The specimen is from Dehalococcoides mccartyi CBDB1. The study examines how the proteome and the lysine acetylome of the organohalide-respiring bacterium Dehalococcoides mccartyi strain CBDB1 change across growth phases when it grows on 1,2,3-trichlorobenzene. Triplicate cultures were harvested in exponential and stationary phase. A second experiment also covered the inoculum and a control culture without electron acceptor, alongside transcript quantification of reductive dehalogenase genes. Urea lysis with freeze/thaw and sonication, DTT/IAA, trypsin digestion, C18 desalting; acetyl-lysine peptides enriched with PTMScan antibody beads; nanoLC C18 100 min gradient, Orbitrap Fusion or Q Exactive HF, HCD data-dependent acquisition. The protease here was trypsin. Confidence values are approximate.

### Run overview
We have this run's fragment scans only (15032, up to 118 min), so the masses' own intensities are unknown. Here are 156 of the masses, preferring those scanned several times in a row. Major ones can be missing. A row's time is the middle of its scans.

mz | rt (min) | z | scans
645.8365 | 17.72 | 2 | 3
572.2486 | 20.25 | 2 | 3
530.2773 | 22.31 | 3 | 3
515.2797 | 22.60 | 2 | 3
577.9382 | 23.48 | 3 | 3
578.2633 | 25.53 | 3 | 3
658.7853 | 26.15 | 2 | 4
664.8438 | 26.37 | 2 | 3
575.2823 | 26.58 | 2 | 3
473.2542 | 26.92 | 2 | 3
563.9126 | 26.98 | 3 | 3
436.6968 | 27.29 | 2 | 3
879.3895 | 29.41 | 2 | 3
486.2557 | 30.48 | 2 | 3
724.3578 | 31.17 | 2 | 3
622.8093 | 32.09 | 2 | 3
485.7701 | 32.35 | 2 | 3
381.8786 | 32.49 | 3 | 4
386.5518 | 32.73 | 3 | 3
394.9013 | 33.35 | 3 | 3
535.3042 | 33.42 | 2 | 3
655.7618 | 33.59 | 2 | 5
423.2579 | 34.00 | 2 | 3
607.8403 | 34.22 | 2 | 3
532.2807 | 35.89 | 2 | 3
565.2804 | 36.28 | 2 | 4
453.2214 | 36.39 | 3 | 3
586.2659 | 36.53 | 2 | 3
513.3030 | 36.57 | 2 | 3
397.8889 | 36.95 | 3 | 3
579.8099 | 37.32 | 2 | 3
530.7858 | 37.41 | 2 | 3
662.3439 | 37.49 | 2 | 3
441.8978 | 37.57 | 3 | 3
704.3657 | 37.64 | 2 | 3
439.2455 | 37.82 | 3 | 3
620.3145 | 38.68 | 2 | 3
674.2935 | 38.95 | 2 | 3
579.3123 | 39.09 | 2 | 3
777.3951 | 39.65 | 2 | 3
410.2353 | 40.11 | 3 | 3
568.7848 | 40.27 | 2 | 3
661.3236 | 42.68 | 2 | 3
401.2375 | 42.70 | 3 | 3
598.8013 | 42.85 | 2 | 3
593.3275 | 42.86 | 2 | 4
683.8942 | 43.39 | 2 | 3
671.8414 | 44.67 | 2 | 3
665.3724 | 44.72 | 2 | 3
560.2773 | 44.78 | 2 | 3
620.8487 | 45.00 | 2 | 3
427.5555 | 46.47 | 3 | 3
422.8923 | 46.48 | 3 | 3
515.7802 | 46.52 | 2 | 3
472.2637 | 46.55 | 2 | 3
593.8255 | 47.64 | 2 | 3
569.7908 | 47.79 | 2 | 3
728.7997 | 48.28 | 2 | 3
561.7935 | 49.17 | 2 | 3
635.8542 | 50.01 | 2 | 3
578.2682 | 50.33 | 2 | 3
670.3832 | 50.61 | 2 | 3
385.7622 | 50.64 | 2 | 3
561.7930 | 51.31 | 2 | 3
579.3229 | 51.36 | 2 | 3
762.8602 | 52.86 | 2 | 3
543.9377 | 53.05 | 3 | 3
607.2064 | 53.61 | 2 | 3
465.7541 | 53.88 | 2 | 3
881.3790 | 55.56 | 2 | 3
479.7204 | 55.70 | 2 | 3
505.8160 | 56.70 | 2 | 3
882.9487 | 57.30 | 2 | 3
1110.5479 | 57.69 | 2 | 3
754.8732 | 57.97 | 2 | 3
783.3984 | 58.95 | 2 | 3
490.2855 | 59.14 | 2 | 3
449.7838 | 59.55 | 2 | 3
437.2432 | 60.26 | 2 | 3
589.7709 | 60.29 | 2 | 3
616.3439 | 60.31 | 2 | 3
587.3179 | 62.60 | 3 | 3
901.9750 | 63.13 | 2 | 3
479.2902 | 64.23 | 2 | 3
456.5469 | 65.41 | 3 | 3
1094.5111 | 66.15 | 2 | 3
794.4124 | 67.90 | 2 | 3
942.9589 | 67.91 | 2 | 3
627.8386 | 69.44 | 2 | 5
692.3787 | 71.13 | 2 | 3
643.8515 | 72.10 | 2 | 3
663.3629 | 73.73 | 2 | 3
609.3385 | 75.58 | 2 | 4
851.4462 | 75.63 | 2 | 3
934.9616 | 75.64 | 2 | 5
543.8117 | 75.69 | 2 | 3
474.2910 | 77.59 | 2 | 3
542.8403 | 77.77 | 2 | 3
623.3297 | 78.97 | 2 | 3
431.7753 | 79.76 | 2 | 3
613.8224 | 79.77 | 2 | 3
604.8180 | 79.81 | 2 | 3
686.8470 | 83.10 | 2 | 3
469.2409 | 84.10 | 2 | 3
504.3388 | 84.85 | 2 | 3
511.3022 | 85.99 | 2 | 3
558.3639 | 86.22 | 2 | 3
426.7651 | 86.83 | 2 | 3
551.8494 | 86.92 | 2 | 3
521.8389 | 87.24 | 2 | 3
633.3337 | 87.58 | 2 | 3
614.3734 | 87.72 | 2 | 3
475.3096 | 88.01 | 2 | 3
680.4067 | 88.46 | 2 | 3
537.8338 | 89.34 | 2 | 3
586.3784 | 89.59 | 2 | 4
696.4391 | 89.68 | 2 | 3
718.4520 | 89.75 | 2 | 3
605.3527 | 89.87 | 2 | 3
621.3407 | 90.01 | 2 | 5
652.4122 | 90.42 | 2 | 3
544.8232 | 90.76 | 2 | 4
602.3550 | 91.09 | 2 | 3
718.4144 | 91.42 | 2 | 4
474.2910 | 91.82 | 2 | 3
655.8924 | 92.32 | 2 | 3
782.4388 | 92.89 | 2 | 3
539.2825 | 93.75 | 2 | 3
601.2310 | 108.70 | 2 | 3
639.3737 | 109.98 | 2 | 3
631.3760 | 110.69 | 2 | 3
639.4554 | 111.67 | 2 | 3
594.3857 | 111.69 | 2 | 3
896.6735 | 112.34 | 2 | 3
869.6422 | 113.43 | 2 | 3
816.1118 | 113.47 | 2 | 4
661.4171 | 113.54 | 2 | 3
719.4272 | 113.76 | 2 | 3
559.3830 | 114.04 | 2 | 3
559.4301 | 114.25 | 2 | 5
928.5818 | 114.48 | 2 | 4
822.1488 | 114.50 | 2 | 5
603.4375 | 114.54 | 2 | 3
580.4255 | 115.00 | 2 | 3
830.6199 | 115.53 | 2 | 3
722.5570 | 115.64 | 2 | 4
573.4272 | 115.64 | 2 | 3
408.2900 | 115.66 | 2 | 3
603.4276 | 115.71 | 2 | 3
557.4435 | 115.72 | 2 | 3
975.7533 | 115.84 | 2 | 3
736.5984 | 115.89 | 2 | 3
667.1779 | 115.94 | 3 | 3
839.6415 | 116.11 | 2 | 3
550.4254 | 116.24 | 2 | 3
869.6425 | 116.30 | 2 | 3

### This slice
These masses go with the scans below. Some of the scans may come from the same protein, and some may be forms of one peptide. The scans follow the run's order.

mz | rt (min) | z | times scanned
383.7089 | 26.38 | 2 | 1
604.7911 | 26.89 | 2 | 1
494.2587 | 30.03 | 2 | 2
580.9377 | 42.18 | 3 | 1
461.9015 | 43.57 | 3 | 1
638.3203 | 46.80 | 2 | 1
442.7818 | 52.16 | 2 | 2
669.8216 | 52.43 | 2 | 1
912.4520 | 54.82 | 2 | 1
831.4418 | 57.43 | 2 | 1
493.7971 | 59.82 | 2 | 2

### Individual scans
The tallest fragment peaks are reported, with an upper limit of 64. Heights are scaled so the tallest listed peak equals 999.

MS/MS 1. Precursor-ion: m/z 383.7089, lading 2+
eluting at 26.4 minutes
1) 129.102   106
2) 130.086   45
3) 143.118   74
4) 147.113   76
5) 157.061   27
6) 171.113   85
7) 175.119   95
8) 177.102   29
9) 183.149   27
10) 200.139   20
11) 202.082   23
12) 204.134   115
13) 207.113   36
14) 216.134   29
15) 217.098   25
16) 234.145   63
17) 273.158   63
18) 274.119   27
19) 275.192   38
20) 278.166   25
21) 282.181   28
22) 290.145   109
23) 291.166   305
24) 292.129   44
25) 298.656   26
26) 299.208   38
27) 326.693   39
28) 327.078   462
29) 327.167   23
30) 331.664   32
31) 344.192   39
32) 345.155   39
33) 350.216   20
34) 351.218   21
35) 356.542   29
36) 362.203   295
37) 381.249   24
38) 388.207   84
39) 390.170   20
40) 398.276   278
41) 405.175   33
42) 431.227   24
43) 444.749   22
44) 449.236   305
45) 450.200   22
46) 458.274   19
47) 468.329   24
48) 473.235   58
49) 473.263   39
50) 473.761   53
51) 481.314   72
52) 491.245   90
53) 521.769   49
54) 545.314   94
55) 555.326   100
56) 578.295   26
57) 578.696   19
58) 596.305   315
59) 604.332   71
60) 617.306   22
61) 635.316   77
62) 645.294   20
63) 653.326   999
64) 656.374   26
Peak assignments: 129.102 -> y1-H2O; 130.086 -> y1-NH3; 143.118 -> a2; 147.113 -> y1; 171.113 -> b2; 204.134 -> y2; 273.158 -> y3-H2O; 274.119 -> int GFS-H2O; 290.145 -> y6-NH3++; 291.166 -> y3; 292.129 -> int GFS; 298.656 -> y6++; 327.167 -> y7++; 344.192 -> y4-H2O; 362.203 -> y4; 431.227 -> y5-H2O; 449.236 -> y5; 578.295 -> y6-H2O; 596.305 -> y6; 635.316 -> y7-H2O; 653.326 -> y7
Proposed peptides:
#1 IGFSASGK (confidence 99%)
From: Acetyltransferase, GNAT family (cbdbA951, A0A916KMK8)

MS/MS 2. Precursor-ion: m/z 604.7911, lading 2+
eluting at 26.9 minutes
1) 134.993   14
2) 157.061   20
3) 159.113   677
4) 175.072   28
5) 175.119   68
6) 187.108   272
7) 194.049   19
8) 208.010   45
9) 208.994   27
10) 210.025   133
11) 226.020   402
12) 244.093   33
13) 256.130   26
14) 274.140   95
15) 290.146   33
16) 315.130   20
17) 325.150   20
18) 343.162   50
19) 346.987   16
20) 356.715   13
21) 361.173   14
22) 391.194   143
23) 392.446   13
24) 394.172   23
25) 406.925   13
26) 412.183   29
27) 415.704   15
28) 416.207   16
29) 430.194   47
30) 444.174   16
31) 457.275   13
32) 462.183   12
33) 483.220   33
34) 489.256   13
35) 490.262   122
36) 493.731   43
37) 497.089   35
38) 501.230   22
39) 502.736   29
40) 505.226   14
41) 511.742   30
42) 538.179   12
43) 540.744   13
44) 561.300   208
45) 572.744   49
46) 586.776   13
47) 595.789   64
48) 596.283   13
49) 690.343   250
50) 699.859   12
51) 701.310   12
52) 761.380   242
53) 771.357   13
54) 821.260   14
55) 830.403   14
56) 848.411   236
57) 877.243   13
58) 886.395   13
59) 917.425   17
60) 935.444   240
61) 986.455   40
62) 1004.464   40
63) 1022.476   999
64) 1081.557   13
Peak assignments: 157.061 -> int SS-H2O; 159.113 -> a2; 175.072 -> int SS; 175.119 -> y1; 187.108 -> b2; 256.130 -> b3-H2O; 274.140 -> b3; 290.146 -> y2; 343.162 -> b4-H2O; 361.173 -> b4; 391.194 -> y3; 415.704 -> y8-H2O++; 430.194 -> b5-H2O; 490.262 -> y4; 501.230 -> b6-H2O; 502.736 -> y10-H2O++; 511.742 -> y10++; 561.300 -> y5; 595.789 -> precursor-H2O++; 596.283 -> precursor-NH3++; 690.343 -> y6; 701.310 -> b8-H2O; 761.380 -> y7; 830.403 -> y8-H2O; 848.411 -> y8; 917.425 -> y9-H2O; 935.444 -> y9; 1004.464 -> y10-H2O; 1022.476 -> y10
Proposed peptides:
#1 SVSSSAEAVTDR (confidence 99%)
From: Acetyltransferase, GNAT family (cbdbA951, A0A916KMK8)

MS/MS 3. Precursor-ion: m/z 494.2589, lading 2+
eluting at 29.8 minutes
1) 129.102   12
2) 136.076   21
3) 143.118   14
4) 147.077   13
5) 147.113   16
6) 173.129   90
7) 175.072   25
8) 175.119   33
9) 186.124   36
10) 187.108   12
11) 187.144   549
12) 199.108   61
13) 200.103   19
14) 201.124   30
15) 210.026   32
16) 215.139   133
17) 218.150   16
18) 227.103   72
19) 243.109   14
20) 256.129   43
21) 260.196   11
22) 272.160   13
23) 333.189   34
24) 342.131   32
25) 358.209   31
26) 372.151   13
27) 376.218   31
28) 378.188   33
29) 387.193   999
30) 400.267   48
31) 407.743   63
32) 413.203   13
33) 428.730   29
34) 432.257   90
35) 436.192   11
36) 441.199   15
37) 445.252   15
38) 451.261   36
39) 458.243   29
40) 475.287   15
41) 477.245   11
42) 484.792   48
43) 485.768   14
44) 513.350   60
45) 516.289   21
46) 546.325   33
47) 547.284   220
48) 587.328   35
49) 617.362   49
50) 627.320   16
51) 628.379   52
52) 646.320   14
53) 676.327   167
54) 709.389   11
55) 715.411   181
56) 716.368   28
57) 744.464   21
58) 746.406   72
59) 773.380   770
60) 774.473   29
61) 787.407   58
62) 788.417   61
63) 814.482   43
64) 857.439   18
Peak assignments: 175.119 -> y1; 187.108 -> int VS; 187.144 -> a2; 199.108 -> int PE-CO; 215.139 -> b2; 227.103 -> int PE; 333.189 -> y3; 342.131 -> int PED; 378.188 -> y7-H2O++; 387.193 -> y7++; 432.257 -> y4; 441.199 -> int PEDV; 547.284 -> y5; 676.327 -> y6; 773.380 -> y7
Proposed peptides:
#1 TLPEDVSAR (confidence 99%)
From: Phosphoribosylformylglycinamidine cyclo-ligase (purM, A0A916KN34)
Looks chimeric with: SLAEAAAAGAR (2+, m/z 494.26): 201.124 -> b2; 272.160 -> b3; 445.252 -> y5; 516.289 -> y6; 587.328 -> y7; 716.368 -> y8; 787.407 -> y9

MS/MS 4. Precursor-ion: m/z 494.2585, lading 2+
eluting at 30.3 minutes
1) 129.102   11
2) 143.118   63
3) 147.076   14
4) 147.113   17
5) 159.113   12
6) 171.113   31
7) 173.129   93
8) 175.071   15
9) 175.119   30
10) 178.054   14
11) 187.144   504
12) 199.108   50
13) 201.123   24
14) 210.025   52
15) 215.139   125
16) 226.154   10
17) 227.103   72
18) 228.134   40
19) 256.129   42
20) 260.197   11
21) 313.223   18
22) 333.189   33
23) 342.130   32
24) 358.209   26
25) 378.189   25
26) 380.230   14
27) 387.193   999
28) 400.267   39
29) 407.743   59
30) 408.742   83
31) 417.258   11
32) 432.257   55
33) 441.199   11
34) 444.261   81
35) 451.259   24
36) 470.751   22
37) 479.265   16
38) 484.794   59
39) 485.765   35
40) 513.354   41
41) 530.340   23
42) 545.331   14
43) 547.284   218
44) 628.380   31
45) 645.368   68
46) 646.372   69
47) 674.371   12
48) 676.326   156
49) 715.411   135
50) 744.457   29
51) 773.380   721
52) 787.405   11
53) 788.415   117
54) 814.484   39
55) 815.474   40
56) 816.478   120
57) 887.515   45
The same precursor as scan 3. Recurring here: scan 3's b2, y1, y3, y4, y5, y6, y7 and y7++.
Peak assignments: 175.119 -> y1; 187.144 -> a2; 199.108 -> int PE-CO; 215.139 -> b2; 227.103 -> int PE; 333.189 -> y3; 342.130 -> int PED; 378.189 -> y7-H2O++; 387.193 -> y7++; 432.257 -> y4; 441.199 -> int PEDV; 547.284 -> y5; 676.326 -> y6; 773.380 -> y7
Proposed peptides:
#1 TLPEDVSAR (confidence 99%)
From: Phosphoribosylformylglycinamidine cyclo-ligase (purM, A0A916KN34)
Looks chimeric with: VAGIDINRK (2+, m/z 493.29): 147.113 -> y1; 171.113 -> b2; 228.134 -> b3; 417.258 -> y3; 530.340 -> y4; 645.368 -> y5; 815.474 -> y7

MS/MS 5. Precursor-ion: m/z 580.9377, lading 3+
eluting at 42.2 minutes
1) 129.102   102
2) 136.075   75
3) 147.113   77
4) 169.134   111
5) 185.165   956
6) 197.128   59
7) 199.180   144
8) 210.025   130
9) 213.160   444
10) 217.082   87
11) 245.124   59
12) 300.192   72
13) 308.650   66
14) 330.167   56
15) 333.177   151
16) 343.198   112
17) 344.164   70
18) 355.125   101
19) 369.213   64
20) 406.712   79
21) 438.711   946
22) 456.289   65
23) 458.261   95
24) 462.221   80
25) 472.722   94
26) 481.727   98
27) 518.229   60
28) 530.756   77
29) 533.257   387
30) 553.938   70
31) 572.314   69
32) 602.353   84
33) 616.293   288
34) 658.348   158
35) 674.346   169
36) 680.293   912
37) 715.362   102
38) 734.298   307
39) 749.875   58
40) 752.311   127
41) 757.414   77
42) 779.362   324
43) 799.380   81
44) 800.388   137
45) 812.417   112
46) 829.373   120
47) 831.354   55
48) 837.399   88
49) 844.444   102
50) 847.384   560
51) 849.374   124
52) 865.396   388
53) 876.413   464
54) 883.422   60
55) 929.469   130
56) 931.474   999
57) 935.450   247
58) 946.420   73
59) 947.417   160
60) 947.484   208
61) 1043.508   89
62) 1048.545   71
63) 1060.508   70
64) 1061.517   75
Peak assignments: 129.102 -> y1-H2O; 136.075 -> imm. Y; 147.113 -> y1; 169.134 -> int PV-CO; 197.128 -> int PV; 217.082 -> a2; 330.167 -> int TDL; 333.177 -> y3; 344.164 -> int PVM(ox); 406.712 -> y8-CH4SO++; 438.711 -> y8++; 458.261 -> int KTDL; 462.221 -> y4; 472.722 -> b8-H2O++; 481.727 -> b8++; 518.229 -> b4-H2O; 533.257 -> y5; 616.293 -> y6-CH4SO; 680.293 -> y6; 715.362 -> y7-CH4SO; 734.298 -> b6-H2O; 752.311 -> b6; 779.362 -> y7; 812.417 -> y8-CH4SO; 837.399 -> a7; 847.384 -> b7-H2O; 865.396 -> b7; 876.413 -> y8; 1043.508 -> b9-H2O; 1061.517 -> b9
Proposed peptides:
#1 EDYKTDLPVM(ox)AEGEK (confidence 99%)
From: Acetyltransferase, GNAT family (cbdbA951, A0A916KMK8)

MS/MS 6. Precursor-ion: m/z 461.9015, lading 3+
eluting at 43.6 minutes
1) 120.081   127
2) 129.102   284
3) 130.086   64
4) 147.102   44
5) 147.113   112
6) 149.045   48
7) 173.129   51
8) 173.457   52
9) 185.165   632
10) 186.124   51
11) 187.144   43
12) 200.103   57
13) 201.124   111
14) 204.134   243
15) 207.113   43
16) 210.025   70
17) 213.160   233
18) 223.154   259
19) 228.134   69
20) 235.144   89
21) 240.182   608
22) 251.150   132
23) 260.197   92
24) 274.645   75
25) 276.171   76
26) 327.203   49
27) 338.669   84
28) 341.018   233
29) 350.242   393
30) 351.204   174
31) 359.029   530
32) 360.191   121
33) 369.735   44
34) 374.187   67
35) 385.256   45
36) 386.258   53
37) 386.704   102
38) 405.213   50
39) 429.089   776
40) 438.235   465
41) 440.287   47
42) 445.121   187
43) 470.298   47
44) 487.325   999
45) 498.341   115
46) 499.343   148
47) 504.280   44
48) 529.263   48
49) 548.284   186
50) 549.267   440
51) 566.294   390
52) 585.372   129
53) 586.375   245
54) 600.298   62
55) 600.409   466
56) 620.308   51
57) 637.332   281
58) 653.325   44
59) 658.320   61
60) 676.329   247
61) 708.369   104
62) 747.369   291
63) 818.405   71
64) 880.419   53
Peak assignments: 120.081 -> imm. F; 129.102 -> y1-H2O; 130.086 -> y1-NH3; 147.113 -> y1; 186.124 -> y2-H2O; 204.134 -> y2; 274.645 -> y5-H2O++; 276.171 -> b2; 338.669 -> b6++; 351.204 -> y3; 374.187 -> b7++; 405.213 -> b3; 438.235 -> y4; 504.280 -> b4; 548.284 -> y5-H2O; 549.267 -> y5-NH3; 566.294 -> y5; 620.308 -> y6-NH3; 637.332 -> y6; 658.320 -> b6-H2O; 676.329 -> b6; 708.369 -> y7; 747.369 -> b7; 818.405 -> b8; 880.419 -> y9
Proposed peptides:
#1 FKEVGDAAQSFGK (confidence 99%)
From: Acetyltransferase, GNAT family (cbdbA951, A0A916KMK8)

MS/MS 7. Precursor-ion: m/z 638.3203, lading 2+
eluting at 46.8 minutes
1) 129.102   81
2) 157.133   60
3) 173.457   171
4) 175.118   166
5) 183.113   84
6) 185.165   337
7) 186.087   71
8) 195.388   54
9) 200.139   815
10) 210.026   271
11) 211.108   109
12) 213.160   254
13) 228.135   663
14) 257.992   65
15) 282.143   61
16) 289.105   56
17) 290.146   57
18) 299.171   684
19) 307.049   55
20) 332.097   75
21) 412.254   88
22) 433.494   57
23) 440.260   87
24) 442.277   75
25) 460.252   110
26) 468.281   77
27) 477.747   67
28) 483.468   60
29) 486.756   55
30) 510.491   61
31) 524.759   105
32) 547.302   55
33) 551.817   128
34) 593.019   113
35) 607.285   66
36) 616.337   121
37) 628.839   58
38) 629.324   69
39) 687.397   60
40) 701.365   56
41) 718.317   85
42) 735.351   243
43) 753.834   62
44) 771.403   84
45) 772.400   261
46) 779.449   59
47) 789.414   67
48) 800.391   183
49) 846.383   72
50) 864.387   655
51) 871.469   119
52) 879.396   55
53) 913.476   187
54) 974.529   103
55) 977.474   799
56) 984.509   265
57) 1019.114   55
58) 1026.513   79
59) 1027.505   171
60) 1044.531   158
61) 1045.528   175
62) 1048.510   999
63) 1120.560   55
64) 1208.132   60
Peak assignments: 175.118 -> y1; 200.139 -> a2; 211.108 -> b2-NH3; 228.135 -> b2; 282.143 -> b3-NH3; 290.146 -> y2; 299.171 -> b3; 412.254 -> b4; 460.252 -> y4; 524.759 -> y9++; 607.285 -> y5; 718.317 -> y6-NH3; 735.351 -> y6; 800.391 -> y7-CH4SO; 846.383 -> y7-H2O; 864.387 -> y7; 913.476 -> y8-CH4SO; 977.474 -> y8; 984.509 -> y9-CH4SO; 1048.510 -> y9
Proposed peptides:
#1 NLALEQM(ox)GLDR (confidence 99%)
From: Riboflavin biosynthesis protein (ribF, A0A916KM65)

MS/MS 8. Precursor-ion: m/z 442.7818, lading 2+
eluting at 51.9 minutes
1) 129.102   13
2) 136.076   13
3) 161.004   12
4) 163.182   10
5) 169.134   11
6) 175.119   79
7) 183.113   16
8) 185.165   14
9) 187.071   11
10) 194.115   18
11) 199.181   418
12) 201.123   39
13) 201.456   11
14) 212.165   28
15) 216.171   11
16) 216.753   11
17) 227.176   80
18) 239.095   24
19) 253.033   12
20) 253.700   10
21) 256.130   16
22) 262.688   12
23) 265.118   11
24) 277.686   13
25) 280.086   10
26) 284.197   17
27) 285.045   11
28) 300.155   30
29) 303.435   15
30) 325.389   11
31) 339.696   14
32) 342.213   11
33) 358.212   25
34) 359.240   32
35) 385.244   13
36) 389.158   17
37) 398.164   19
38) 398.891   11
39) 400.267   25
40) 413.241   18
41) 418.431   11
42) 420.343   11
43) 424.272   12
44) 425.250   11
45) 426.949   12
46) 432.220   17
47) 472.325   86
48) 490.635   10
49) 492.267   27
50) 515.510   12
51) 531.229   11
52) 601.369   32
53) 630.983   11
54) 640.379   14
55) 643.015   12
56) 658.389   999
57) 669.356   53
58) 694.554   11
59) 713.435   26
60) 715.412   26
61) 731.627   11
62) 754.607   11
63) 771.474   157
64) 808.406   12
Peak assignments: 175.119 -> y1; 187.071 -> int GE; 199.181 -> a2; 227.176 -> b2; 284.197 -> b3; 300.155 -> int IGE; 342.213 -> y3-NH3; 359.240 -> y3; 385.244 -> a4; 413.241 -> b4; 472.325 -> y4; 601.369 -> y5; 640.379 -> y6-H2O; 658.389 -> y6; 771.474 -> y7
Proposed peptides:
#1 IIGEIIAR (confidence 99%)
From: Phosphoribosylformylglycinamidine cyclo-ligase (purM, A0A916KN34)

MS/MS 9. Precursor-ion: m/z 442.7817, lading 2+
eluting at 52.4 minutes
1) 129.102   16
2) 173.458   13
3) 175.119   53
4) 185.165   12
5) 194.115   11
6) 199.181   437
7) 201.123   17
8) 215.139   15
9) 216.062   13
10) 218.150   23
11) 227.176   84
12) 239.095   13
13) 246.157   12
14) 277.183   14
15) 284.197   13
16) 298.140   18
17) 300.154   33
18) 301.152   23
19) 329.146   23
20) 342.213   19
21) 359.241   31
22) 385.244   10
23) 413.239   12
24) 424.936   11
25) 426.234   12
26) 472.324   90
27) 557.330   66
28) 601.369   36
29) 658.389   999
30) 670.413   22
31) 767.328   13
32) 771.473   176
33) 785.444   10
Same precursor as scan 8. Shared peaks include that scan's b3, b4, y1, y3, y4, y5, y6 and y7.
Peak assignments: 175.119 -> y1; 199.181 -> a2; 227.176 -> b2; 246.157 -> y2; 284.197 -> b3; 300.154 -> int IGE; 342.213 -> y3-NH3; 359.241 -> y3; 385.244 -> a4; 413.239 -> b4; 472.324 -> y4; 601.369 -> y5; 658.389 -> y6; 771.473 -> y7
Proposed peptides:
#1 IIGEIIAR (confidence 99%)
From: Phosphoribosylformylglycinamidine cyclo-ligase (purM, A0A916KN34)

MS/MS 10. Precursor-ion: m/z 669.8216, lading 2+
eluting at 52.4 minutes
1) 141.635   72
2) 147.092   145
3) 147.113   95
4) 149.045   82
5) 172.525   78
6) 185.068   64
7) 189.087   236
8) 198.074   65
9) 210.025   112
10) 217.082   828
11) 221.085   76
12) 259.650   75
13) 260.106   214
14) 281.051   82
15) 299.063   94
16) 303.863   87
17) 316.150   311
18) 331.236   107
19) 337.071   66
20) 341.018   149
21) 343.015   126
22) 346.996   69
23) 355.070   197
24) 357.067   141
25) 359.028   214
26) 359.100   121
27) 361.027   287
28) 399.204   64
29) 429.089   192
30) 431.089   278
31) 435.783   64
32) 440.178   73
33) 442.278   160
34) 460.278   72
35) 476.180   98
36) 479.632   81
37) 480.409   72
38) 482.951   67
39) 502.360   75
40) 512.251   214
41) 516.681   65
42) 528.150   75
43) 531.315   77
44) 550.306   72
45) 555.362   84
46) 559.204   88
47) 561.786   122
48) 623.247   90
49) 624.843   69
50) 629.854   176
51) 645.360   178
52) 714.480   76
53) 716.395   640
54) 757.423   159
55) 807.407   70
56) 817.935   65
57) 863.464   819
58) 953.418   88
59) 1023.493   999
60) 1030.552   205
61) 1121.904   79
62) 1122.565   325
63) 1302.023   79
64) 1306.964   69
Peak assignments: 147.113 -> y1; 189.087 -> a2; 217.082 -> b2; 260.106 -> int VC(cam); 316.150 -> b3; 331.236 -> y3; 460.278 -> y4; 476.180 -> b4; 512.251 -> y9++; 531.315 -> y5; 561.786 -> y10++; 623.247 -> b5; 645.360 -> y6; 716.395 -> y7; 863.464 -> y8; 1023.493 -> y9; 1122.565 -> y10
Proposed peptides:
#1 SEVC(cam)FANAEALK (confidence 99%)
From: Riboflavin biosynthesis protein (ribF, A0A916KM65)

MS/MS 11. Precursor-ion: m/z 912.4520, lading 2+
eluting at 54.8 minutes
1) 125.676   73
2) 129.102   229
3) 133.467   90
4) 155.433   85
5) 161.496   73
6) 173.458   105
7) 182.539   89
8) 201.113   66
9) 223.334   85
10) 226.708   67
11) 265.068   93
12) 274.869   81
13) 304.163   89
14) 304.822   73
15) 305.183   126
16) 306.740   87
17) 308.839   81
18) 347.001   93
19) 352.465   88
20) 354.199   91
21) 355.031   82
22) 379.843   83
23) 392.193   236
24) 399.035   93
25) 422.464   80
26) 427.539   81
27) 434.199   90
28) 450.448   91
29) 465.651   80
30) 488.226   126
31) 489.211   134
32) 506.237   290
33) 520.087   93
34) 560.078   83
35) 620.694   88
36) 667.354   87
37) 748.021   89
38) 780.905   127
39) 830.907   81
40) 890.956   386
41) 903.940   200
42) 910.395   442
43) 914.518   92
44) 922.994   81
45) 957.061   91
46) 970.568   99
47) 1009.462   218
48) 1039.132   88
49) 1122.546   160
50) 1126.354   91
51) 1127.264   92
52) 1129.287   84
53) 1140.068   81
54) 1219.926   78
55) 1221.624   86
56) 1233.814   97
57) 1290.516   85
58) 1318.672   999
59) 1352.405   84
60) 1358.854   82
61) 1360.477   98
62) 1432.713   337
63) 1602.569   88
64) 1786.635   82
Peak assignments: 129.102 -> y1-H2O; 305.183 -> y3; 392.193 -> b3; 488.226 -> b4-H2O; 489.211 -> b4-NH3; 506.237 -> b4; 780.905 -> y15++; 903.940 -> precursor-NH3++; 910.395 -> y9; 914.518 -> b8; 1009.462 -> y10; 1122.546 -> y11; 1221.624 -> y12; 1318.672 -> y13; 1432.713 -> y14
Proposed peptides:
#1 (carb)-GYKNPVLVSSC(cam)DGVGTK (confidence 85%)
From: Phosphoribosylformylglycinamidine cyclo-ligase (purM, A0A916KN34)

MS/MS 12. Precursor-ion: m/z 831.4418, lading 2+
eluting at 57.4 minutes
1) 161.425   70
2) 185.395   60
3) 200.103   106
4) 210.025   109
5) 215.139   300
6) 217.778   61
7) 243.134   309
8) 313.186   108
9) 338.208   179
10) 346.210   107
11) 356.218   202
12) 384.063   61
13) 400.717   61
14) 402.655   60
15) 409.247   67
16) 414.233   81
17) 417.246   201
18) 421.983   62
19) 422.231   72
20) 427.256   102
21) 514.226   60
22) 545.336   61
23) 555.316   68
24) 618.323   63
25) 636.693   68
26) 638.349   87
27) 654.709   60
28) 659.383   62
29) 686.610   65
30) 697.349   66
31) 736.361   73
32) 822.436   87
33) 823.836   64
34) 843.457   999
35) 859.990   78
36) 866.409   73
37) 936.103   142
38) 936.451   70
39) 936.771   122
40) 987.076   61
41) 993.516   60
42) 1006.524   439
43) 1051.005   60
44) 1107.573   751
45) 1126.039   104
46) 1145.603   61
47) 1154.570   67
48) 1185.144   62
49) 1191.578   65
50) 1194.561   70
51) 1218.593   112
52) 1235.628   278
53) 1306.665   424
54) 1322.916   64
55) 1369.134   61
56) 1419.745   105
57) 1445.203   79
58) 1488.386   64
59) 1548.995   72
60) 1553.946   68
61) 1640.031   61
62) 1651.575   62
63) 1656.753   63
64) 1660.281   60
Peak assignments: 200.103 -> int AQ; 215.139 -> a2; 243.134 -> b2; 313.186 -> int IAQ; 338.208 -> b3-H2O; 346.210 -> y3; 356.218 -> b3; 409.247 -> b4-H2O; 414.233 -> int IAQT; 417.246 -> y4; 422.231 -> y8++; 427.256 -> b4; 555.316 -> b5; 618.323 -> y11++; 638.349 -> b6-H2O; 822.436 -> precursor-H2O++; 843.457 -> y8; 1006.524 -> y9; 1107.573 -> y10; 1218.593 -> y11-NH3; 1235.628 -> y11; 1306.665 -> y12; 1419.745 -> y13
Proposed peptides:
#1 EIIAQTYPESIAAQK (confidence 99%)
From: Acetyltransferase, GNAT family (cbdbA951, A0A916KMK8)

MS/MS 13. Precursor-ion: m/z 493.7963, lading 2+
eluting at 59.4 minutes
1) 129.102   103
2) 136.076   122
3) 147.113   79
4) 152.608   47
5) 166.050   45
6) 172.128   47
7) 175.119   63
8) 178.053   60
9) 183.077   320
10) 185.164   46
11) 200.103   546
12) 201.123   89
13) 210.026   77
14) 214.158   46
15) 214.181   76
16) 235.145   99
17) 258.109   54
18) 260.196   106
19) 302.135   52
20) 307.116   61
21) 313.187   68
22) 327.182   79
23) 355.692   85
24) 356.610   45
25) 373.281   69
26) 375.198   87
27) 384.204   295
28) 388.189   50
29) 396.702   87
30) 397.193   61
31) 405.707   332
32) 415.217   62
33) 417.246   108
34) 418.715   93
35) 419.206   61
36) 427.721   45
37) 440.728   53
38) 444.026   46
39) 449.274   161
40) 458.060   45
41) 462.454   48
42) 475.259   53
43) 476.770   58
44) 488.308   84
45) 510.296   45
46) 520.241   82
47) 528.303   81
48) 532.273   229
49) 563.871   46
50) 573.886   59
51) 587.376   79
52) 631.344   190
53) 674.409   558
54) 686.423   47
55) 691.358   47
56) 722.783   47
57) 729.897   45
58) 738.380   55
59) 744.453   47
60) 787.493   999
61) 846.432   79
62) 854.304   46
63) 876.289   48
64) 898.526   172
Peak assignments: 129.102 -> y1-H2O; 147.113 -> y1; 183.077 -> b2-NH3; 200.103 -> b2; 201.123 -> int IS; 260.196 -> y2; 302.135 -> int SVD; 313.187 -> b3; 373.281 -> y3; 415.217 -> int ISVD; 449.274 -> y8-H2O++; 488.308 -> y4; 587.376 -> y5; 674.409 -> y6; 787.493 -> y7; 898.526 -> y8-NH3
Proposed peptides:
#1 AQISVDILK (confidence 99%)
From: Riboflavin biosynthesis protein (ribF, A0A916KM65)

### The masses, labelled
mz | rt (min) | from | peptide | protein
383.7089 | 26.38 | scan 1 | IGFSASGK | cbdbA951
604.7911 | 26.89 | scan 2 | SVSSSAEAVTDR | cbdbA951
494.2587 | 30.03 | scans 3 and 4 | TLPEDVSAR | purM
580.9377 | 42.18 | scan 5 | EDYKTDLPVM(ox)AEGEK | cbdbA951
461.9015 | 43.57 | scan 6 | FKEVGDAAQSFGK | cbdbA951
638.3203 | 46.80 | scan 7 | NLALEQM(ox)GLDR | ribF
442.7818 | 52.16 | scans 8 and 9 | IIGEIIAR | purM
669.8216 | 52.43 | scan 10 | SEVC(cam)FANAEALK | ribF
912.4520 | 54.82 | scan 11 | (carb)-GYKNPVLVSSC(cam)DGVGTK | purM
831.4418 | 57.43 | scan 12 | EIIAQTYPESIAAQK | cbdbA951
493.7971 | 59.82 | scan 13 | AQISVDILK | ribF

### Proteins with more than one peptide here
- Scans 1, 2, 5, 6 and 12: 5 peptides of Acetyltransferase, GNAT family (cbdbA951, A0A916KMK8). These scans cover residues 137-151, 156-163, 177-191, 238-249 and 259-271 of its 291 residues.
- Scans 3, 4, 8, 9 and 11: 3 peptides of Phosphoribosylformylglycinamidine cyclo-ligase (purM, A0A916KN34). These scans cover residues 54-70, 259-267 and 324-331 of its 340 residues.
- Scans 7, 10 and 13: 3 peptides of Riboflavin biosynthesis protein (ribF, A0A916KM65). These scans cover residues 77-87 and 279-299 of its 305 residues.